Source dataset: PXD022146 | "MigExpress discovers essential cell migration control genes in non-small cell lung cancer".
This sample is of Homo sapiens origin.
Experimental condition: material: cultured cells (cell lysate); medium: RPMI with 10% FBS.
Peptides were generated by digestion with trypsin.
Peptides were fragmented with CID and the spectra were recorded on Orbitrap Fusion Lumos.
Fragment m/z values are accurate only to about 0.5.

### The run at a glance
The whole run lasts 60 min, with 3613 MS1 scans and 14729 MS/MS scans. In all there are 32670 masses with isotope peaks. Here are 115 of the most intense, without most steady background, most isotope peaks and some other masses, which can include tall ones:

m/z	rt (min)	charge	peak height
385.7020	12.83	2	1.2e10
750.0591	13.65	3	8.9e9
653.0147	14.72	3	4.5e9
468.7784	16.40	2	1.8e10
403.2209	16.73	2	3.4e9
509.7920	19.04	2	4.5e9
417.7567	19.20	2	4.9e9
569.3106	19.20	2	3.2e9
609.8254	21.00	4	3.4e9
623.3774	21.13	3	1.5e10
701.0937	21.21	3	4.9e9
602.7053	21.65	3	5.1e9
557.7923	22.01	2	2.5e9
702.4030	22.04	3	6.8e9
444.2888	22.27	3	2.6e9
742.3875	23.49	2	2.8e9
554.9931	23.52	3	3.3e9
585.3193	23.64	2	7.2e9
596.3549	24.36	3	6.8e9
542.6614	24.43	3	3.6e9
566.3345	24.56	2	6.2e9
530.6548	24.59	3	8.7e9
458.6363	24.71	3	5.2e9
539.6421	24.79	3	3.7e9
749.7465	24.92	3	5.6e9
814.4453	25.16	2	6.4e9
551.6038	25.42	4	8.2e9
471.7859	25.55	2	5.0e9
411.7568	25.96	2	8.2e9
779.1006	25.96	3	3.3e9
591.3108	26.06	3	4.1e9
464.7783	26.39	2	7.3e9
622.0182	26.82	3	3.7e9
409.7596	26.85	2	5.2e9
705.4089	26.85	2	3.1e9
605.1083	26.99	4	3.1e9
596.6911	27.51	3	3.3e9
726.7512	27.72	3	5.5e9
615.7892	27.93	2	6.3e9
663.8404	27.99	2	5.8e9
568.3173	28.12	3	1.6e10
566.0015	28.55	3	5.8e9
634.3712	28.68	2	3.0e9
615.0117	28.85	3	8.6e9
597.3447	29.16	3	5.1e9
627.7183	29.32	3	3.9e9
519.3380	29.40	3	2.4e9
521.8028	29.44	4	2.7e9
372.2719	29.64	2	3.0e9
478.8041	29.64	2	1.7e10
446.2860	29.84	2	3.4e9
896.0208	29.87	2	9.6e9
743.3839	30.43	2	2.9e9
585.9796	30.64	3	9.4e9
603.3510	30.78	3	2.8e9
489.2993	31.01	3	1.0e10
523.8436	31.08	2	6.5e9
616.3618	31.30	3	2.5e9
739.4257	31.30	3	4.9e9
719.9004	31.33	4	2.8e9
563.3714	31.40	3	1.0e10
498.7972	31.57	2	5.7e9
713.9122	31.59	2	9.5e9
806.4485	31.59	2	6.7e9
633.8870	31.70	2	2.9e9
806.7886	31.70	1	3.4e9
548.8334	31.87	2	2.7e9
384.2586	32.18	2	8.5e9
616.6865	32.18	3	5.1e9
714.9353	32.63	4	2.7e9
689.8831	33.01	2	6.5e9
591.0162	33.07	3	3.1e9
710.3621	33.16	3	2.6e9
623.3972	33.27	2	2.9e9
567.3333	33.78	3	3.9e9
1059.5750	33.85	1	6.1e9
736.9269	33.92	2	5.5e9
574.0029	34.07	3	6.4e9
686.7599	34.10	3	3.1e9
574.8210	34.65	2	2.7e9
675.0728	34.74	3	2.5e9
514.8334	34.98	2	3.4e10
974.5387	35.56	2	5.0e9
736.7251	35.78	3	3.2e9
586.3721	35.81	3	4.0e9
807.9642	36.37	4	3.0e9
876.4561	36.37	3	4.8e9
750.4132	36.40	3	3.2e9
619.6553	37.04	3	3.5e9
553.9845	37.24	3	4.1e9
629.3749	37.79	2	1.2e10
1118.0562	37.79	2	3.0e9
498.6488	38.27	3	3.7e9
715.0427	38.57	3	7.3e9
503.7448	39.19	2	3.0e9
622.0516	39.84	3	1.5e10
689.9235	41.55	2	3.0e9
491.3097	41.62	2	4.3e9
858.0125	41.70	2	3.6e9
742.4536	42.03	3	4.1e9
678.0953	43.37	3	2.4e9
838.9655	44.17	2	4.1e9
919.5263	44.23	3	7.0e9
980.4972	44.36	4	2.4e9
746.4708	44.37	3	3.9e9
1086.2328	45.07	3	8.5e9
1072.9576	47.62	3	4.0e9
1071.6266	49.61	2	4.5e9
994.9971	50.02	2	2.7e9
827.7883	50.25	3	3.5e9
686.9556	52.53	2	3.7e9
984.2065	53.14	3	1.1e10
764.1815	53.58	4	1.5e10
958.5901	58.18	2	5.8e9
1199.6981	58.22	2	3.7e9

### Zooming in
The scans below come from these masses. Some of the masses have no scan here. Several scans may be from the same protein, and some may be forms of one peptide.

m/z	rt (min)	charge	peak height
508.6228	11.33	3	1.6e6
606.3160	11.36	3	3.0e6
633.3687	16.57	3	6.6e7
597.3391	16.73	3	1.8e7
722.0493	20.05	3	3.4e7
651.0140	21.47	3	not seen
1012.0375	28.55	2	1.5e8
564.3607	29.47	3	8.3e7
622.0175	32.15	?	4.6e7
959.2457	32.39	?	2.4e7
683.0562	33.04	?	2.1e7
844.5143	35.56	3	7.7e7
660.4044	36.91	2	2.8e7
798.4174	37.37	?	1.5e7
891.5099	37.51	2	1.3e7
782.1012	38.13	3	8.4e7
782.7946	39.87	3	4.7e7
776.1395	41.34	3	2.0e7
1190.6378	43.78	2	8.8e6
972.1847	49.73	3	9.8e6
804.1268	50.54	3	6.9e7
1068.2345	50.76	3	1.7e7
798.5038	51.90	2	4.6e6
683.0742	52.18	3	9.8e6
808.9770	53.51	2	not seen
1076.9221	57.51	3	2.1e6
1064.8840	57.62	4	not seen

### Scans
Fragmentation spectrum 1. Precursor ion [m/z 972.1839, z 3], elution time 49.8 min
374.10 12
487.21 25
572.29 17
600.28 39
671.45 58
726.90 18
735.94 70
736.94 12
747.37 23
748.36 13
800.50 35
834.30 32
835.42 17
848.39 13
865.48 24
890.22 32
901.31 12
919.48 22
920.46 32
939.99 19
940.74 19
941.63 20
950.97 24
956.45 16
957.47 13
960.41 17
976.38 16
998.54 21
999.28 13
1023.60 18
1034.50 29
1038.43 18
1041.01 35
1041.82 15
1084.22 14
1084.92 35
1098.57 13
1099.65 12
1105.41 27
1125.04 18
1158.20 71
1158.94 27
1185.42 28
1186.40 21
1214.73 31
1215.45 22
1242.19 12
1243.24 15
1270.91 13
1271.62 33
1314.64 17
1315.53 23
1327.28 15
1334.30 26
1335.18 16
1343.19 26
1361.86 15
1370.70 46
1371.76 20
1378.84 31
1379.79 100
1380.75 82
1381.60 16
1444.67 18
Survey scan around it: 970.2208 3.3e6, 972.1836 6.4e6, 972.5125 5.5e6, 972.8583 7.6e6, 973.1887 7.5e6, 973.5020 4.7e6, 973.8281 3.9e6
Best candidate: (+229.16)-GSLLFTAGPLEEERFGFPAFSGISR (confidence 99%)
Annotation: 374.10 -> b2; 487.21 -> b3; 572.29 -> a4; 600.28 -> b4; 671.45 -> y12++; 735.94 -> y13++; 747.37 -> b5; 748.36 -> b5 13C; 800.50 -> y14++; 834.30 -> y8; 835.42 -> y8 13C; 848.39 -> b6; 865.48 -> b14++; 919.48 -> b7; 976.38 -> b8; 998.54 -> y18++; 1034.50 -> y19++; 1038.43 -> y10; 1041.01 -> b17++; 1084.92 -> y20++; 1125.04 -> b19++; 1158.20 -> y21++; 1185.42 -> y11; 1186.40 -> y11 13C; 1214.73 -> y22++; 1242.19 -> b21++; 1271.62 -> y23++; 1314.64 -> y24++; 1315.53 -> b11; 1327.28 -> b23++; 1370.70 -> b24++; 1444.67 -> b12

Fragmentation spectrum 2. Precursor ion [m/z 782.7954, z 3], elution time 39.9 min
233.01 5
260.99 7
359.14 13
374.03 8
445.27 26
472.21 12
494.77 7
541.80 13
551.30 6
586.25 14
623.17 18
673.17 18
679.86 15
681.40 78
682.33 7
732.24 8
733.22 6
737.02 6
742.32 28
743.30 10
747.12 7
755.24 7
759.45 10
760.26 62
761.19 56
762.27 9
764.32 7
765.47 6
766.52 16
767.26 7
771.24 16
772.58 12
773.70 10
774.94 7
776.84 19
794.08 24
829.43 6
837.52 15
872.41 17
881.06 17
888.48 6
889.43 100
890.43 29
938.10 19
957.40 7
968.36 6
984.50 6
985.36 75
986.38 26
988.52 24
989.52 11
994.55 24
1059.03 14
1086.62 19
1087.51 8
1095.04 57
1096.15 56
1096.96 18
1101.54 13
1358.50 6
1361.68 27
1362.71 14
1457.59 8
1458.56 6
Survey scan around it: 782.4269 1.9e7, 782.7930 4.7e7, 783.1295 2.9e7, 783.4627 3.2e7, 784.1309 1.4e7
Best candidate: (+229.16)-ELNSSPQPYLVPFLK(+229.16)R (confidence 99%)
Annotation: 359.14 -> b1; 445.27 -> y5++; 472.21 -> b2; 494.77 -> y6++; 541.80 -> b8++; 551.30 -> y7++; 586.25 -> b3; 623.17 -> b9++; 673.17 -> b4; 679.86 -> b10++; 681.40 -> y9++; 732.24 -> a5; 742.32 -> b5-H2O; 743.30 -> b5-H2O 13C; 760.26 -> b5; 776.84 -> parent-H2O+++; 794.08 -> y11++; 837.52 -> y12++; 881.06 -> y13++; 889.43 -> y5; 890.43 -> y5 13C; 938.10 -> y14++; 957.40 -> a7; 968.36 -> b7-NH3; 985.36 -> b7; 986.38 -> b7 13C; 988.52 -> y6; 989.52 -> y6 13C; 994.55 -> y15++; 1086.62 -> b15++; 1101.54 -> y7; 1358.50 -> b10; 1361.68 -> y9; 1362.71 -> y9 13C; 1457.59 -> b11; 1458.56 -> b11 13C

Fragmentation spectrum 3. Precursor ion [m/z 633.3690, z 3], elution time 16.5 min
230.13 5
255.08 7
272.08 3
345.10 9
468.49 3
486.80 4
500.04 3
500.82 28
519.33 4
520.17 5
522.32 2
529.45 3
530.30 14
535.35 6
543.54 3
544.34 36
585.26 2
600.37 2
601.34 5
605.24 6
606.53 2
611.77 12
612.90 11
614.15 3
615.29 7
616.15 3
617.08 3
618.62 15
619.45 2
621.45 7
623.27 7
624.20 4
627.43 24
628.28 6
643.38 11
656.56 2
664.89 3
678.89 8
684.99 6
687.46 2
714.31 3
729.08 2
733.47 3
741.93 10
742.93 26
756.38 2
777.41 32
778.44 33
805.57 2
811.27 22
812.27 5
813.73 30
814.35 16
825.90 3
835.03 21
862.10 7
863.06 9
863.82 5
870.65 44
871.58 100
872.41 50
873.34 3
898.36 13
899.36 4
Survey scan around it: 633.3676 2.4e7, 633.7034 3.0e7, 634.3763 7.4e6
Best candidate: (+229.16)-DANIK(+229.16)SPTAQAAPR (confidence 99%)
Annotation: 272.08 -> y2; 345.10 -> b1; 500.82 -> b5++; 530.30 -> b3; 544.34 -> b6++; 627.43 -> parent-H2O+++; 643.38 -> b4 or b8++; 678.89 -> b9++; 684.99 -> y11++; 714.31 -> y7; 741.93 -> y12++; 742.93 -> b10++; 777.41 -> y13++; 778.44 -> b11++; 811.27 -> y8; 812.27 -> y8 13C; 813.73 -> b12++; 898.36 -> y9; 899.36 -> y9 13C

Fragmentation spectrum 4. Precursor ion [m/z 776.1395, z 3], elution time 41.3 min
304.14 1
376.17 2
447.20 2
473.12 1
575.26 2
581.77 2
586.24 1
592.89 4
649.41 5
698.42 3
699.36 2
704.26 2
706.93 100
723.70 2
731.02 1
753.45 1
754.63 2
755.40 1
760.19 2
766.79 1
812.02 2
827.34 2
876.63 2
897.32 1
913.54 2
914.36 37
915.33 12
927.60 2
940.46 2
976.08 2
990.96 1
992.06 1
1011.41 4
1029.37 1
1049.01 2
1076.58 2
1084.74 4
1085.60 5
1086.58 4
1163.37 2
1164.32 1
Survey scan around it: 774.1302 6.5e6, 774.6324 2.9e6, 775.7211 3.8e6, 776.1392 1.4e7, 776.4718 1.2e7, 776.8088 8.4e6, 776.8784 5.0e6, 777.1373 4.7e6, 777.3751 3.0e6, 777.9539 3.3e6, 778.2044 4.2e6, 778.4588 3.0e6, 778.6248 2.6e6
Best candidate: (+229.16)-NELLQK(+229.16)LDPLEQAK(+229.16) (confidence 99%)
Annotation: 592.89 -> b6++; 649.41 -> b7++; 706.93 -> b8++; 876.63 -> b11++; 914.36 -> y6; 915.33 -> y6 13C; 940.46 -> b12++; 1011.41 -> y7-H2O

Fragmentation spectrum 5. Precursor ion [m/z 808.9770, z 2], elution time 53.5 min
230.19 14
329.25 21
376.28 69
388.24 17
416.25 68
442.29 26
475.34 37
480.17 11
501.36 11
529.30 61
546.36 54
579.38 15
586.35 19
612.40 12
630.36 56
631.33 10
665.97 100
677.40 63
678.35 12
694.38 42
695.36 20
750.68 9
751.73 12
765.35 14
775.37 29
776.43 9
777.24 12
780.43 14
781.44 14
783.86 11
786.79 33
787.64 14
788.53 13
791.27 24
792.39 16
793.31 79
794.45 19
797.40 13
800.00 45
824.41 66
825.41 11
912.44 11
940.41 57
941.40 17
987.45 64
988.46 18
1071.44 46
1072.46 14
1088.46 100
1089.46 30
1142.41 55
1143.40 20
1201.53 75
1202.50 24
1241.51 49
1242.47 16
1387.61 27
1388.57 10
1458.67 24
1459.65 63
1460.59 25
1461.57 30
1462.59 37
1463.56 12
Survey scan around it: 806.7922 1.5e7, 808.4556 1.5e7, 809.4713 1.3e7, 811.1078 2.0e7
Best candidate: (+229.16)-WLTYFMAVK(+229.16) (confidence 90%)
Annotation: 376.28 -> y1; 388.24 -> a1; 416.25 -> b1; 475.34 -> y2; 501.36 -> a2; 529.30 -> b2; 546.36 -> y3; 612.40 -> b3-H2O; 630.36 -> b3; 631.33 -> b3 13C; 677.40 -> y4; 678.35 -> y4 13C; 765.35 -> a4; 775.37 -> b4-H2O; 776.43 -> b4-H2O 13C; 793.31 -> b4; 794.45 -> b4 13C; 800.00 -> parent-H2O++; 824.41 -> y5; 825.41 -> y5 13C; 912.44 -> a5; 940.41 -> b5; 941.40 -> b5 13C; 987.45 -> y6; 988.46 -> y6 13C; 1071.44 -> b6; 1072.46 -> b6 13C; 1088.46 -> y7; 1089.46 -> y7 13C; 1142.41 -> b7; 1143.40 -> b7 13C; 1201.53 -> y8; 1202.50 -> y8 13C; 1241.51 -> b8; 1242.47 -> b8 13C

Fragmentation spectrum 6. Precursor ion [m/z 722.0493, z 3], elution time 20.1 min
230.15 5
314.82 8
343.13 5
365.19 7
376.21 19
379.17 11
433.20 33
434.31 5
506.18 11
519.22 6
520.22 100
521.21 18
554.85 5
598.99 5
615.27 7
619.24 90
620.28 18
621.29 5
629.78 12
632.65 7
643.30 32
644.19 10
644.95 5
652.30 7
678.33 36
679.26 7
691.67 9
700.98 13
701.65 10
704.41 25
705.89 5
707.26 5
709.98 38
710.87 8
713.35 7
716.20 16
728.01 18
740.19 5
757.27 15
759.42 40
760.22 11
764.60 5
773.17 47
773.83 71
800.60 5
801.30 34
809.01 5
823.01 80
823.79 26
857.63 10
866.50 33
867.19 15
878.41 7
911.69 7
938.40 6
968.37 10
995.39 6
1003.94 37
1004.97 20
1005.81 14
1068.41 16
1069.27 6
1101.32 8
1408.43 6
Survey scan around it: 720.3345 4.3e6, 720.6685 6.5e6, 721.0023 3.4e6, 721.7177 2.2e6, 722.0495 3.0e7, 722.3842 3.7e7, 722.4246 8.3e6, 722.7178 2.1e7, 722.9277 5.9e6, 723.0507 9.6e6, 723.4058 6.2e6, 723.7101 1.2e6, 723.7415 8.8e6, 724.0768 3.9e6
Best candidate: (+229.16)-LREEPGGGTC(+57.02)C(+57.02)VVSGK(+229.16) (confidence 99%)
Annotation: 314.82 -> b3++; 343.13 -> b1; 376.21 -> y1; 379.17 -> b4++; 433.20 -> y2; 434.31 -> y2 13C; 520.22 -> y3; 521.21 -> y3 13C; 554.85 -> b9-H2O++; 598.99 -> y9++; 619.24 -> y4; 620.28 -> y4 13C; 704.41 -> y12++; 716.20 -> parent-H2O+++; 757.27 -> b4; 773.83 -> b12++; 823.01 -> b13++; 866.50 -> b14++; 878.41 -> y6; 968.37 -> b7

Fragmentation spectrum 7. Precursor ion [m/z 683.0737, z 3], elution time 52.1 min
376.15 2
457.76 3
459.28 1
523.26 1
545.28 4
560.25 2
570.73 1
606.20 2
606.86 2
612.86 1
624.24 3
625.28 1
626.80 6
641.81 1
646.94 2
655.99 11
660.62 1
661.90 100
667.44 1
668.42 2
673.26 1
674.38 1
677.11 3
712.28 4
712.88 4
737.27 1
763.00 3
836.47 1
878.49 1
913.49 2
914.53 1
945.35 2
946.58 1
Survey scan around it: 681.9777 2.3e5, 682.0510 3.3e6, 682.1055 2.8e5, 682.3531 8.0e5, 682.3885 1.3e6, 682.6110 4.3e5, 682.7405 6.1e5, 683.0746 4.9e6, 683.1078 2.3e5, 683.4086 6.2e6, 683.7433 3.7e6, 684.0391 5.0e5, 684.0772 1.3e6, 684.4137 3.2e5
Best candidate: (+229.16)-ENGLRDILAVLTM(+15.99)K(+229.16) (confidence 99%)
Annotation: 457.76 -> b6++; 624.24 -> y3; 625.28 -> y3 13C; 655.99 -> b10++; 677.11 -> parent-H2O+++; 712.28 -> b11++; 763.00 -> b12++

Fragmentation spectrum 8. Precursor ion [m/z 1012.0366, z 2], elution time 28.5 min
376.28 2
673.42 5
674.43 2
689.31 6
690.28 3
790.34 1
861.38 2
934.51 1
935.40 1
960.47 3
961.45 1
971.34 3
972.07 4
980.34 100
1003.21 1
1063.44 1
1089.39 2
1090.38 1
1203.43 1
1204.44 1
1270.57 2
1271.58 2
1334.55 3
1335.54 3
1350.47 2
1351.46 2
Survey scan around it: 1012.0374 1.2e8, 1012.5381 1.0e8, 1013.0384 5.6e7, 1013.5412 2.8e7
Best candidate: (+229.16)-AC(+57.02)LDTAVENM(+15.99)PSLK(+229.16) (confidence 90%)
Annotation: 673.42 -> y4; 674.43 -> y4 13C; 689.31 -> b4; 690.28 -> b4 13C; 934.51 -> y6; 960.47 -> b7; 961.45 -> b7 13C; 1334.55 -> y10; 1335.54 -> y10 13C

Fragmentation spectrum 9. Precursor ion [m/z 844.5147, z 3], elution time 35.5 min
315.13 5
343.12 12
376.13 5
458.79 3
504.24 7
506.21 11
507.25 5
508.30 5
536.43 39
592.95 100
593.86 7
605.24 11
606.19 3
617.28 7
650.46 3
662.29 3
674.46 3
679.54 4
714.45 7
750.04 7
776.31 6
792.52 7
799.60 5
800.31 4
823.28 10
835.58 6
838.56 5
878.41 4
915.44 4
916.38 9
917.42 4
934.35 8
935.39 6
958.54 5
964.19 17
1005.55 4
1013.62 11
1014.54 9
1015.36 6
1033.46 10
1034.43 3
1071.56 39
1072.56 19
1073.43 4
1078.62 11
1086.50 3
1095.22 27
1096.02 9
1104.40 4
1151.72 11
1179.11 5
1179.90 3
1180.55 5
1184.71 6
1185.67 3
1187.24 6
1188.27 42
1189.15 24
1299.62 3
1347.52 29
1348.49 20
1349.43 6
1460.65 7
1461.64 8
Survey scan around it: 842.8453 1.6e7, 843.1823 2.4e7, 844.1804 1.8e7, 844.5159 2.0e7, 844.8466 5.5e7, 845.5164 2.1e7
Best candidate: (+229.16)-IYVGNASVAQDIPK(+229.16)LQK(+229.16) (confidence 99%)
Annotation: 315.13 -> a1; 343.12 -> b1; 376.13 -> y1; 504.24 -> y2; 506.21 -> b2; 507.25 -> b2 13C; 508.30 -> b8-H2O++; 536.43 -> y5++; 592.95 -> y6++; 605.24 -> b3; 606.19 -> b3 13C; 617.28 -> y3; 650.46 -> y7++; 662.29 -> b4; 674.46 -> b11++; 714.45 -> y8++; 750.04 -> y9++; 776.31 -> b5; 799.60 -> y10++; 878.41 -> y12++; 916.38 -> b7-H2O; 934.35 -> b7; 964.19 -> y14++; 1013.62 -> y15++; 1033.46 -> b8; 1034.43 -> b8 13C; 1071.56 -> y5; 1072.56 -> y5 13C; 1078.62 -> b16++; 1095.22 -> y16++; 1104.40 -> b9; 1184.71 -> y6; 1185.67 -> y6 13C; 1299.62 -> y7; 1347.52 -> b11; 1348.49 -> b11 13C; 1460.65 -> b12; 1461.64 -> b12 13C

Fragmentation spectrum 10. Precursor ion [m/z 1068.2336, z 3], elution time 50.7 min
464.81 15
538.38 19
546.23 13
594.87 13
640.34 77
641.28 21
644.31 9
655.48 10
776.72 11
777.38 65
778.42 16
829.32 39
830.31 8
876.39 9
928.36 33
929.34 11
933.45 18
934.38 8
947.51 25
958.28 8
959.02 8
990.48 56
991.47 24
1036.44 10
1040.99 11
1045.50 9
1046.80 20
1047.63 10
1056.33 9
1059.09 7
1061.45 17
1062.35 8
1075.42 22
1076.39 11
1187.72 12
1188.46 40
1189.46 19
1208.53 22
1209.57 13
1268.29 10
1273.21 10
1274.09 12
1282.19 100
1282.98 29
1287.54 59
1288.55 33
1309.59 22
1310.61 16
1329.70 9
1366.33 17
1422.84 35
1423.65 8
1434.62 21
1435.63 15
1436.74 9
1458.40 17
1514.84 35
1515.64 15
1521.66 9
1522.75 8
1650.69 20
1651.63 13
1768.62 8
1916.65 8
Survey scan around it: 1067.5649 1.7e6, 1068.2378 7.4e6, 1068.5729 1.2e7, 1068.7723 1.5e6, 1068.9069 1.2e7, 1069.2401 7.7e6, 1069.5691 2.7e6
Best candidate: (+229.16)-TNTPADVFIVFTDNETFAGGVHPAIALR (confidence 99%)
Annotation: 464.81 -> b7++; 538.38 -> b8++; 546.23 -> b3; 594.87 -> b9++; 640.34 -> y6; 641.28 -> y6 13C; 644.31 -> b10++; 655.48 -> y13++; 776.72 -> y15++; 777.38 -> y7; 778.42 -> y7 13C; 829.32 -> b6; 830.31 -> b6 13C; 876.39 -> y8; 928.36 -> b7; 929.34 -> b7 13C; 933.45 -> y9; 934.38 -> y9 13C; 947.51 -> b15++; 990.48 -> y10; 991.47 -> y10 13C; 1061.45 -> y11; 1075.42 -> b8; 1076.39 -> b8 13C; 1187.72 -> y22++; 1188.46 -> b9; 1189.46 -> b9 13C; 1208.53 -> y12; 1209.57 -> y12 13C; 1273.21 -> b22-H2O++; 1282.19 -> b22++; 1287.54 -> b10; 1288.55 -> b10 13C; 1309.59 -> y13; 1310.61 -> y13 13C; 1366.33 -> b24++; 1422.84 -> b25++; 1434.62 -> b11; 1435.63 -> b11 13C; 1458.40 -> b26++; 1514.84 -> b27++; 1650.69 -> b13; 1651.63 -> b13 13C; 1768.62 -> y17

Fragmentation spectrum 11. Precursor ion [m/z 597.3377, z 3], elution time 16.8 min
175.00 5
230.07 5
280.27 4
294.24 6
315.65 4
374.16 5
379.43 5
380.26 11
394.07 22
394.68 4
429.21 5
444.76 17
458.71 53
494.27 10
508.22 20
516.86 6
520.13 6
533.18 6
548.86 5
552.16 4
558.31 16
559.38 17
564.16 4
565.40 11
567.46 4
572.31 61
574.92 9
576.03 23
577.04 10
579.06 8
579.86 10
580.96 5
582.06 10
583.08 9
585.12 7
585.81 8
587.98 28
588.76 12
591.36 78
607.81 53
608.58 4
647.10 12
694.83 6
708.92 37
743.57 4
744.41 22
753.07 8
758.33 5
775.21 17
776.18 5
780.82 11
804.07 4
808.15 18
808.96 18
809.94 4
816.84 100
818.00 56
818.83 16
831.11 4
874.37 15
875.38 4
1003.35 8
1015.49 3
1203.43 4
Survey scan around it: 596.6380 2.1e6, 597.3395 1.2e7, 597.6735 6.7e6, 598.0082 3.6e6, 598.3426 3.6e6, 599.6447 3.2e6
Best candidate: (+229.16)-K(+229.16)AEEVQAW(+15.99)AQR (confidence 90%)
Annotation: 175.00 -> y1; 294.24 -> b1++; 374.16 -> y3; 394.07 -> b3++; 458.71 -> b4++; 508.22 -> b5++; 559.38 -> a1; 572.31 -> b6++; 576.03 -> y4; 577.04 -> y4 13C; 591.36 -> parent-H2O+++; 607.81 -> b7++; 647.10 -> y5; 708.92 -> b8++; 744.41 -> b9++; 775.21 -> y6; 776.18 -> y6 13C; 808.15 -> b10++; 874.37 -> y7; 875.38 -> y7 13C; 1003.35 -> y8; 1015.49 -> b5; 1203.43 -> y10

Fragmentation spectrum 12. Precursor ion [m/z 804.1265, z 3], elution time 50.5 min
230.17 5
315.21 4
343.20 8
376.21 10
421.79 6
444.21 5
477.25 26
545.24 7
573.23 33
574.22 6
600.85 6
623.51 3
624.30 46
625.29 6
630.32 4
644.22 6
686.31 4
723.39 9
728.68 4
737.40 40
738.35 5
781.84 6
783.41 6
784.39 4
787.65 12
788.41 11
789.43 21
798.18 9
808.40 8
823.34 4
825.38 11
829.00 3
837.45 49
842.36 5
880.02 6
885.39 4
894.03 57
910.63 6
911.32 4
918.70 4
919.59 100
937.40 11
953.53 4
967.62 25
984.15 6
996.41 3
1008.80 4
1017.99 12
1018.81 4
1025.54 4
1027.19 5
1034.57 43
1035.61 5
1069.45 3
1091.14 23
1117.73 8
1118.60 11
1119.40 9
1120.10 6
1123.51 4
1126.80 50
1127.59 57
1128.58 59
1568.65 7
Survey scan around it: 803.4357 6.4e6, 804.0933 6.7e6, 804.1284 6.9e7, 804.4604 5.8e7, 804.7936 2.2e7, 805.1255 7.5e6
Best candidate: (+229.16)-ITELRPFNSWEALFTK(+229.16) (confidence 99%)
Annotation: 315.21 -> a1; 343.20 -> b1; 376.21 -> y1; 421.79 -> b5++; 444.21 -> b2; 477.25 -> y2; 545.24 -> a3; 573.23 -> b3; 574.22 -> b3 13C; 600.85 -> b8++; 624.30 -> y3; 625.29 -> y3 13C; 644.22 -> b9++; 686.31 -> b4; 737.40 -> y4; 738.35 -> y4 13C; 798.18 -> parent-H2O+++; 808.40 -> y5; 825.38 -> b5-NH3; 837.45 -> b12++; 842.36 -> b5; 894.03 -> b13++; 919.59 -> y13++; 937.40 -> y6; 967.62 -> b14++; 984.15 -> y14++; 1017.99 -> b15++; 1025.54 -> y15-H2O++; 1034.57 -> y15++; 1069.45 -> b7-NH3; 1123.51 -> y7; 1568.65 -> y11

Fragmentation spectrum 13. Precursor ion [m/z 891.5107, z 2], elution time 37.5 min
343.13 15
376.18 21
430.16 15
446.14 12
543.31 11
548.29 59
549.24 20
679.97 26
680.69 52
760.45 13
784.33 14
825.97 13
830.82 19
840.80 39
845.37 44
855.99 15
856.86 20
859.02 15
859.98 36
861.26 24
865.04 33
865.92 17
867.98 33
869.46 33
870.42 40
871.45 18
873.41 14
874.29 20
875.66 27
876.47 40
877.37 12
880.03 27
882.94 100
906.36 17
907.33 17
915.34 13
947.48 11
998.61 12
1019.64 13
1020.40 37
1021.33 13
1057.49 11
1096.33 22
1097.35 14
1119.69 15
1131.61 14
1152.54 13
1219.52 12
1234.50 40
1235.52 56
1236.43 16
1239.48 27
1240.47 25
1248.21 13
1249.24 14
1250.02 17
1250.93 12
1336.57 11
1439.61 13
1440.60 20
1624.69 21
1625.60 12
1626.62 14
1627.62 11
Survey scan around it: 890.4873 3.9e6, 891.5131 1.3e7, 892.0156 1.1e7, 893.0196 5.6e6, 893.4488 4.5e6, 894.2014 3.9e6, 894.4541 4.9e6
Best candidate: (+229.16)-LSISFENVDTAK(+229.16) (confidence 99%)
Annotation: 343.13 -> b1; 376.18 -> y1; 430.16 -> b2; 543.31 -> b3; 548.29 -> y3; 549.24 -> y3 13C; 876.47 -> y6; 877.37 -> y6 13C; 882.94 -> parent-H2O++; 906.36 -> b6; 1020.40 -> b7; 1021.33 -> b7 13C; 1152.54 -> y8; 1234.50 -> b9; 1239.48 -> y9; 1240.47 -> y9 13C; 1439.61 -> y11

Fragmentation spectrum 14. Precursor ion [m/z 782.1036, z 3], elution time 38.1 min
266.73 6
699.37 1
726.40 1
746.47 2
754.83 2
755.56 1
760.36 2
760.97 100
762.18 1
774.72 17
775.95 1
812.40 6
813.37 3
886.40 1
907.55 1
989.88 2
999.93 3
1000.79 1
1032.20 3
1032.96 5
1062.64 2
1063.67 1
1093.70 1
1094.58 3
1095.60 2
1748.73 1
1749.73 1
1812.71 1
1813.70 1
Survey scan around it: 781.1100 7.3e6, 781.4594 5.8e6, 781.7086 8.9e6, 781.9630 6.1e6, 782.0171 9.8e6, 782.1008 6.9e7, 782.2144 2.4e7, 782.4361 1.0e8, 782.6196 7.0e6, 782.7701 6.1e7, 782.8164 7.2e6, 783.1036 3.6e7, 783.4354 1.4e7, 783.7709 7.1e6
Best candidate: (+229.16)-STIGGQIMYLTGM(+15.99)VDK(+229.16)R (confidence 75%); else (+229.16)-STIGGQIM(+15.99)YLTGMVDK(+229.16)R (confidence 15%)
Annotation, assuming the first: 266.73 -> y2++; 886.40 -> b7; 1812.71 -> b15

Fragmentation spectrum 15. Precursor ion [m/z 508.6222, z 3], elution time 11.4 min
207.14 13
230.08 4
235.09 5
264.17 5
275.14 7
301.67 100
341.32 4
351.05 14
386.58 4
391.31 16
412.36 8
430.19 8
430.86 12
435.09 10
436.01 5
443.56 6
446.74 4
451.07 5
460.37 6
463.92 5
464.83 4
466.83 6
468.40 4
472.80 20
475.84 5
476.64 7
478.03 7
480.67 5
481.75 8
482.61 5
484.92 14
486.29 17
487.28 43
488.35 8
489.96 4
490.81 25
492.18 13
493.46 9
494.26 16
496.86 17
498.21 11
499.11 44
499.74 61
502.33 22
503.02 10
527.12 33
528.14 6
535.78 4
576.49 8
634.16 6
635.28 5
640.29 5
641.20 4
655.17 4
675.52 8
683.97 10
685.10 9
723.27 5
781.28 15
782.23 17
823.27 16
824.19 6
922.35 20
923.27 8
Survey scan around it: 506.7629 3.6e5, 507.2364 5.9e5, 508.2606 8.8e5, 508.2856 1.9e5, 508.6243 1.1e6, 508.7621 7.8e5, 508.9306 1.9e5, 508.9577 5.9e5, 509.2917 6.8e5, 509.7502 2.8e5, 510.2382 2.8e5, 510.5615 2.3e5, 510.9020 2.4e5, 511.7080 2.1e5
Best candidate: (+229.16)-RTDVPAQPGPTR (confidence 99%)
Annotation: 301.67 -> b3++; 351.05 -> b4++; 412.36 -> y8++; 430.19 -> y4; 435.09 -> b6++; 487.28 -> b2; 488.35 -> b2 13C; 499.74 -> b7++; 527.12 -> y5; 528.14 -> y5 13C; 576.49 -> b9++; 655.17 -> y6; 675.52 -> b11++; 781.28 -> b5-NH3; 823.27 -> y8; 824.19 -> y8 13C; 922.35 -> y9; 923.27 -> y9 13C

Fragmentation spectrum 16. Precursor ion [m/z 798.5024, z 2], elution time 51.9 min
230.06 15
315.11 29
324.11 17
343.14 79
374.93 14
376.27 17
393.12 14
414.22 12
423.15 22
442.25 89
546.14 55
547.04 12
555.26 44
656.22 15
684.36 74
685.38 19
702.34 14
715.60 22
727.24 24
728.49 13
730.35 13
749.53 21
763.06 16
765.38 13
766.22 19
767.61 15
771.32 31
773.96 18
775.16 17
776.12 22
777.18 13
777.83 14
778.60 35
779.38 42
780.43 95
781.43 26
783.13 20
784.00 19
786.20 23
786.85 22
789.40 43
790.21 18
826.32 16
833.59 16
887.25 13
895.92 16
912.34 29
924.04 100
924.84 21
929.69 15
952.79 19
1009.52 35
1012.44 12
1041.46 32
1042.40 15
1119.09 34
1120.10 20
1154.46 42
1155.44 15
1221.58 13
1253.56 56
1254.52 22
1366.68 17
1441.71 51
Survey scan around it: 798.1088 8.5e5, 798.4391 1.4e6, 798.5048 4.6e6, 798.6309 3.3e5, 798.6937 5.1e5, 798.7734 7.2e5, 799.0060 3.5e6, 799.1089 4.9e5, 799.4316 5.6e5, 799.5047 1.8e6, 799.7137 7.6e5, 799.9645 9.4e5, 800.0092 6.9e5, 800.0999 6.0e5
Best candidate: (+229.16)-LVLEDPLLVSLR (confidence 99%)
Annotation: 315.11 -> a1; 343.14 -> b1; 414.22 -> a2; 442.25 -> b2; 555.26 -> b3; 684.36 -> b4; 685.38 -> b4 13C; 771.32 -> a5; 789.40 -> parent-H2O++; 912.34 -> y8; 1009.52 -> b7; 1041.46 -> y9; 1042.40 -> y9 13C; 1154.46 -> y10; 1155.44 -> y10 13C; 1221.58 -> b9; 1253.56 -> y11; 1254.52 -> y11 13C

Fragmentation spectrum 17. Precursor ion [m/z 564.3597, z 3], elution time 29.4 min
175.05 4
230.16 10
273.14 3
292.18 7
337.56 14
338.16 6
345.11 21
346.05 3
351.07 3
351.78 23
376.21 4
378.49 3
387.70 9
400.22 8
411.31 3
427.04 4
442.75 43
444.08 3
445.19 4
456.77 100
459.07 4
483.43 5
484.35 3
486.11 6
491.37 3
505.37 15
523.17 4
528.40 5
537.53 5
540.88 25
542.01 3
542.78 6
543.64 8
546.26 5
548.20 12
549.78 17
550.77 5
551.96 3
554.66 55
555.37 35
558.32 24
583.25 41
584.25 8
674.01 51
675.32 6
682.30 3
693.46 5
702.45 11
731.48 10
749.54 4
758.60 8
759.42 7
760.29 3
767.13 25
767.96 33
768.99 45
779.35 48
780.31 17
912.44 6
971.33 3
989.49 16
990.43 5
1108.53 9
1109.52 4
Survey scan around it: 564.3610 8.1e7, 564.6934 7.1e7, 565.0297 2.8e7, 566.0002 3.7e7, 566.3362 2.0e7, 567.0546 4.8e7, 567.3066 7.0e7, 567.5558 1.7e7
Best candidate: (+229.16)-DK(+229.16)PLPVPPTLR (confidence 99%)
Annotation: 175.05 -> y1; 292.18 -> y5++; 345.11 -> b1; 351.78 -> b2++; 400.22 -> b3++; 456.77 -> b4++; 505.37 -> b5++; 554.66 -> b6++; 558.32 -> parent-H2O+++; 583.25 -> y5; 584.25 -> y5 13C; 674.01 -> y10++; 682.30 -> y6; 702.45 -> b9++ or b2; 779.35 -> y7; 780.31 -> y7 13C; 912.44 -> b4; 989.49 -> y9; 990.43 -> y9 13C; 1108.53 -> b6; 1109.52 -> b6 13C

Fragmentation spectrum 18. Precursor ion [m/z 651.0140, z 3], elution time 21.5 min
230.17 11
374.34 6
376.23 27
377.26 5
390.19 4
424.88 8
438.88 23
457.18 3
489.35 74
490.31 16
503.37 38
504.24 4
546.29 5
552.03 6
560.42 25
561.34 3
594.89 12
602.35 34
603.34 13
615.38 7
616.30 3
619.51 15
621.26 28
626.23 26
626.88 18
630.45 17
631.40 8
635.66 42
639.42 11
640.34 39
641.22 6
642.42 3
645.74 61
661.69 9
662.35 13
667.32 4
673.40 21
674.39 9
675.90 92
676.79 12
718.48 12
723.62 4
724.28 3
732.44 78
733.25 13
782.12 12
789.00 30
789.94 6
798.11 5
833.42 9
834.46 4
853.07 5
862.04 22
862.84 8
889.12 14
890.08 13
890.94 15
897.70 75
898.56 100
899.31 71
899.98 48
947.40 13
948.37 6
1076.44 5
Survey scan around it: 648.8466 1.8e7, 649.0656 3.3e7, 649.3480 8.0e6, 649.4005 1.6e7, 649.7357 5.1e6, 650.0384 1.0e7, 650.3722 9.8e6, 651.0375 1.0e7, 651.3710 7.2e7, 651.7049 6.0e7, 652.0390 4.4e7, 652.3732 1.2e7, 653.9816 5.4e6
Best candidate: no peptide assigned

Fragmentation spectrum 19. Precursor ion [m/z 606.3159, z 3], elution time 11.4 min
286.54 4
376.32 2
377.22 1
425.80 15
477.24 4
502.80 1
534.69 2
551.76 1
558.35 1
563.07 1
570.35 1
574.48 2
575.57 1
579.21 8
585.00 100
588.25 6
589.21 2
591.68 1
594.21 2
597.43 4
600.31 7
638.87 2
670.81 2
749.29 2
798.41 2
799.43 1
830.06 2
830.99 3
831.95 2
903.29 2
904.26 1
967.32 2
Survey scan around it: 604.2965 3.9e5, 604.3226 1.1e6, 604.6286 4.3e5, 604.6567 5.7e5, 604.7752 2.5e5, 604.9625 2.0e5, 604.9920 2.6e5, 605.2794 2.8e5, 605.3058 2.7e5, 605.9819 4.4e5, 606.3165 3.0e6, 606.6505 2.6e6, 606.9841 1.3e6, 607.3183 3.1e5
Best candidate: (+229.16)-ARDYDAM(+15.99)GSQTK(+229.16) (confidence 99%)
Annotation: 286.54 -> b3++; 376.32 -> y1; 425.80 -> b5++; 477.24 -> y2; 588.25 -> y3-NH3; 589.21 -> y3-NH3 13C; 600.31 -> parent-H2O+++; 903.29 -> b6-H2O; 904.26 -> b6-H2O 13C; 967.32 -> y7

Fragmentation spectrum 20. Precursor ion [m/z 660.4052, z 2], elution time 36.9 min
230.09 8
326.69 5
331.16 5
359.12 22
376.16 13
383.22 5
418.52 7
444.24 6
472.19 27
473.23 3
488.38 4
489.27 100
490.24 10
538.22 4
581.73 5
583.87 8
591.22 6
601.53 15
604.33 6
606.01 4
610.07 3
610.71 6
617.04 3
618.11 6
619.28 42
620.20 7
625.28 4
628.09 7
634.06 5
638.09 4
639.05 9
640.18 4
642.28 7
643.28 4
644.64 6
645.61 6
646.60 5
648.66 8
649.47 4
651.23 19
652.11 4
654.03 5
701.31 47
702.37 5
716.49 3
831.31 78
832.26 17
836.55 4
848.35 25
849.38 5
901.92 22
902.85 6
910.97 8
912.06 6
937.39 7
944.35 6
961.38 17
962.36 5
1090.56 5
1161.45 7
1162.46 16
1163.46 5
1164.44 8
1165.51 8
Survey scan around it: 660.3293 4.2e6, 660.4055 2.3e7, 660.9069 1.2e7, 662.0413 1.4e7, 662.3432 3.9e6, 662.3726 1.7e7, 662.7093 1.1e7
Best candidate: (+229.16)-EIFPDIK(+229.16) (confidence 99%)
Annotation: 331.16 -> a1; 359.12 -> b1; 376.16 -> y1; 444.24 -> a2; 472.19 -> b2; 473.23 -> b2 13C; 489.27 -> y2; 490.24 -> y2 13C; 591.22 -> a3; 604.33 -> y3; 619.28 -> b3; 620.20 -> b3 13C; 651.23 -> parent-H2O++; 701.31 -> y4; 702.37 -> y4 13C; 831.31 -> b5; 832.26 -> b5 13C; 848.35 -> y5; 849.38 -> y5 13C; 944.35 -> b6; 961.38 -> y6; 962.36 -> y6 13C

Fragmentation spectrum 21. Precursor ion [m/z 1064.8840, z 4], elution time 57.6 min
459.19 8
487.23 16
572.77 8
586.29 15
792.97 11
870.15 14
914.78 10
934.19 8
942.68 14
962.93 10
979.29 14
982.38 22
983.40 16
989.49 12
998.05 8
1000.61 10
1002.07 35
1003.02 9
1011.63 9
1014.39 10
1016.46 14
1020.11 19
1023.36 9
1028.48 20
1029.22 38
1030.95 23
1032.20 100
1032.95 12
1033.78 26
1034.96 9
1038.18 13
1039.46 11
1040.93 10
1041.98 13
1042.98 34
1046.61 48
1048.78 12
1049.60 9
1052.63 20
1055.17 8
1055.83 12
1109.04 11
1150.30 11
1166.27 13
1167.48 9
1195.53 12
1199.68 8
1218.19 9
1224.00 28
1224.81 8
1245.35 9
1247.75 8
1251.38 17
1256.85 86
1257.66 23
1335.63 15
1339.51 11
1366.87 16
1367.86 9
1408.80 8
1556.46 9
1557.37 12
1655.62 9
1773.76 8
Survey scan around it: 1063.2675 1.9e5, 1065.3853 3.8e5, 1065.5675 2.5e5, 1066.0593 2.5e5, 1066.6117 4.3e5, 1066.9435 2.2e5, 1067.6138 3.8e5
Best candidate: (+229.16)-SGIPPSFITLQIK(+229.16)DFLNGPADVNLDISK(+229.16)PLK(+229.16) at M+2 (confidence 70%); else (+229.16)-SGIPPSFITLQ(+0.98)IK(+229.16)DFLNGPADVNLDISK(+229.16)PLK(+229.16) at M+1 (confidence 15%)
Annotation, assuming the first: 459.19 -> a3; 487.23 -> b3; 572.77 -> y6++; 586.29 -> y3; 792.97 -> y10++; 1020.11 -> y15++; 1028.48 -> b8; 1042.98 -> y22+++ or b15-H2O++; 1109.04 -> b16++; 1150.30 -> y17++; 1256.85 -> y28+++; 1335.63 -> b21++; 1556.46 -> b25++

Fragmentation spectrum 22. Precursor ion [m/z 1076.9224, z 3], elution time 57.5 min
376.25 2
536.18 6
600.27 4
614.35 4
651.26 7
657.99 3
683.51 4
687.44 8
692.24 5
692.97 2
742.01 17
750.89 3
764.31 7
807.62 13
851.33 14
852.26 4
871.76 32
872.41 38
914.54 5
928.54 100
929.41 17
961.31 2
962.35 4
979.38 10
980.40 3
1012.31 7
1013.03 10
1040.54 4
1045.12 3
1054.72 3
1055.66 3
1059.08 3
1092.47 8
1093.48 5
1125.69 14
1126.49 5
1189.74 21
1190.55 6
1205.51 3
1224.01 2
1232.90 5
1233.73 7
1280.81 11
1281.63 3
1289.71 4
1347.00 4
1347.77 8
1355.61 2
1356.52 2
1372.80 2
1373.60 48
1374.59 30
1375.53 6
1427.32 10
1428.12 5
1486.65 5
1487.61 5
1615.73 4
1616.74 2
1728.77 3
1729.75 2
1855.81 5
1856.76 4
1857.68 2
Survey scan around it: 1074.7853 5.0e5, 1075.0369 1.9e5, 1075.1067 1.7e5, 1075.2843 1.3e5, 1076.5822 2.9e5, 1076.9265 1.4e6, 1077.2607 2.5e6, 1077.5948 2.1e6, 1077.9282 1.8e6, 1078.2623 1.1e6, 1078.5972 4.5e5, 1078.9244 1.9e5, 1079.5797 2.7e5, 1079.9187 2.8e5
Best candidate: (+229.16)-SSPVPHYMVSSVLELPALLQSIDC(+57.02)K(+229.16) (confidence 99%)
Annotation: 376.25 -> y1; 536.18 -> y2; 600.27 -> b4; 614.35 -> b9++; 651.26 -> y3; 687.44 -> y10++; 742.01 -> b12-H2O++; 750.89 -> b12++; 764.31 -> y4; 807.62 -> b13++; 851.33 -> y5; 852.26 -> y5 13C; 872.41 -> b14++; 914.54 -> y14++; 928.54 -> b15++; 961.31 -> y6-H2O; 962.35 -> y6-NH3; 979.38 -> y6; 980.40 -> y6 13C; 1013.03 -> b17++; 1092.47 -> y7; 1093.48 -> y7 13C; 1125.69 -> b19++; 1189.74 -> b20++; 1205.51 -> y8; 1224.01 -> b21-H2O++; 1280.81 -> b22-H2O++; 1289.71 -> b22++; 1373.60 -> y10; 1374.59 -> y10 13C; 1427.32 -> b24++; 1486.65 -> y11; 1487.61 -> y11 13C; 1615.73 -> y12; 1616.74 -> y12 13C; 1728.77 -> y13; 1729.75 -> y13 13C; 1855.81 -> b15; 1856.76 -> b15 13C

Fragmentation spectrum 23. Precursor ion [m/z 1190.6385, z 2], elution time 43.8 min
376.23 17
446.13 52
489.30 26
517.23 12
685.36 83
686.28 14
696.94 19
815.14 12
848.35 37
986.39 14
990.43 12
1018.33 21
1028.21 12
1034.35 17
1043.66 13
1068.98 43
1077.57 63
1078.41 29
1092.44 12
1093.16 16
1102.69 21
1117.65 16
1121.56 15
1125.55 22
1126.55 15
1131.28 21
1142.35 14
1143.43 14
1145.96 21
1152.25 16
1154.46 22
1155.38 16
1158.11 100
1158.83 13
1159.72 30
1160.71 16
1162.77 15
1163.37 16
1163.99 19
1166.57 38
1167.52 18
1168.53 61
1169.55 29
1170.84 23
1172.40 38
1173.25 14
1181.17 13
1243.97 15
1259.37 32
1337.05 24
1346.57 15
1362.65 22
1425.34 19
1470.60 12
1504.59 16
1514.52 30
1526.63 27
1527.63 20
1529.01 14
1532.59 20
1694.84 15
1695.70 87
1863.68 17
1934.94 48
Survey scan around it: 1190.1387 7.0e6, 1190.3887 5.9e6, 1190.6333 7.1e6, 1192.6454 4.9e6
Best candidate: (+229.16)-TDAPSGMELQSWYPVIK(+229.16) (confidence 99%)
Annotation: 376.23 -> y1; 446.13 -> b2; 489.30 -> y2; 517.23 -> b3; 685.36 -> y4; 686.28 -> y4 13C; 848.35 -> y5; 1018.33 -> b8; 1121.56 -> y7; 1259.37 -> b10; 1346.57 -> b11; 1362.65 -> y9; 1504.59 -> a12; 1514.52 -> b12-H2O; 1532.59 -> b12; 1695.70 -> b13; 1934.94 -> y15

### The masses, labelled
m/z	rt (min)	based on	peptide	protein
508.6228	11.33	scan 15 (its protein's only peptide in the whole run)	(+229.16)-RTDVPAQPGPTR	TRIM46 (rests on one peptide)
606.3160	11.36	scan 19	(+229.16)-ARDYDAM(+15.99)GSQTK(+229.16)	RUVBL2
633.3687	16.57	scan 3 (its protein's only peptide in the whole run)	(+229.16)-DANIK(+229.16)SPTAQAAPR	QKI (or a close relative) (rests on one peptide)
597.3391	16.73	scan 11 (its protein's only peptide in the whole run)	(+229.16)-K(+229.16)AEEVQAW(+15.99)AQR	MRPS26 (rests on one peptide)
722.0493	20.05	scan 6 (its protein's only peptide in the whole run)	(+229.16)-LREEPGGGTC(+57.02)C(+57.02)VVSGK(+229.16)	MAGI3 (rests on one peptide)
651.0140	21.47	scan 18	unassigned	-
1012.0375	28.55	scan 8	(+229.16)-AC(+57.02)LDTAVENM(+15.99)PSLK(+229.16)	FASN
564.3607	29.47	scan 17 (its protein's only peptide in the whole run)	(+229.16)-DK(+229.16)PLPVPPTLR	CBL (rests on one peptide)
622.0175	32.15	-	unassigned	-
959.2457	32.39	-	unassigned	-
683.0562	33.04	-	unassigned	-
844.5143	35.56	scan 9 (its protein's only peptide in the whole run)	(+229.16)-IYVGNASVAQDIPK(+229.16)LQK(+229.16)	DUSP3 (rests on one peptide)
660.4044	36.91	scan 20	(+229.16)-EIFPDIK(+229.16)	RFX5
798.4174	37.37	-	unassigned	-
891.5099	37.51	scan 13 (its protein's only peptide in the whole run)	(+229.16)-LSISFENVDTAK(+229.16)	TUBGCP5 (rests on one peptide)
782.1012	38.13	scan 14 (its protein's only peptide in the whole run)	(+229.16)-STIGGQIMYLTGM(+15.99)VDK(+229.16)R (site uncertain)	GSPT1 (rests on one peptide)
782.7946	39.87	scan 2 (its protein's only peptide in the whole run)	(+229.16)-ELNSSPQPYLVPFLK(+229.16)R	TAF4 (rests on one peptide)
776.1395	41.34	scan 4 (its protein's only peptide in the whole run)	(+229.16)-NELLQK(+229.16)LDPLEQAK(+229.16)	C1D (rests on one peptide)
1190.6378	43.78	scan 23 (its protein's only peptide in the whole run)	(+229.16)-TDAPSGMELQSWYPVIK(+229.16)	SKIL (rests on one peptide)
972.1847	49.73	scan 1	(+229.16)-GSLLFTAGPLEEERFGFPAFSGISR	BLVRA
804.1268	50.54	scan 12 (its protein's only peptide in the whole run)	(+229.16)-ITELRPFNSWEALFTK(+229.16)	SMARCAD1 (rests on one peptide)
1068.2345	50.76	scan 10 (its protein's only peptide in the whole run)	(+229.16)-TNTPADVFIVFTDNETFAGGVHPAIALR	RO60 (rests on one peptide)
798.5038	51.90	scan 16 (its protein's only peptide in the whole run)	(+229.16)-LVLEDPLLVSLR	PLEKHG4B (rests on one peptide)
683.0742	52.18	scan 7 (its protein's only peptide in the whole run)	(+229.16)-ENGLRDILAVLTM(+15.99)K(+229.16)	HSPA14 (rests on one peptide)
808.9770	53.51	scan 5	(+229.16)-WLTYFMAVK(+229.16)	DHX30
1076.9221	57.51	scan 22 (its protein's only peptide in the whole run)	(+229.16)-SSPVPHYMVSSVLELPALLQSIDC(+57.02)K(+229.16)	NANP (rests on one peptide)
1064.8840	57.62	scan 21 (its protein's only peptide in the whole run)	(+229.16)-SGIPPSFITLQIK(+229.16)DFLNGPADVNLDISK(+229.16)PLK(+229.16) at M+2 (uncertain)	VPS13B (rests on one peptide)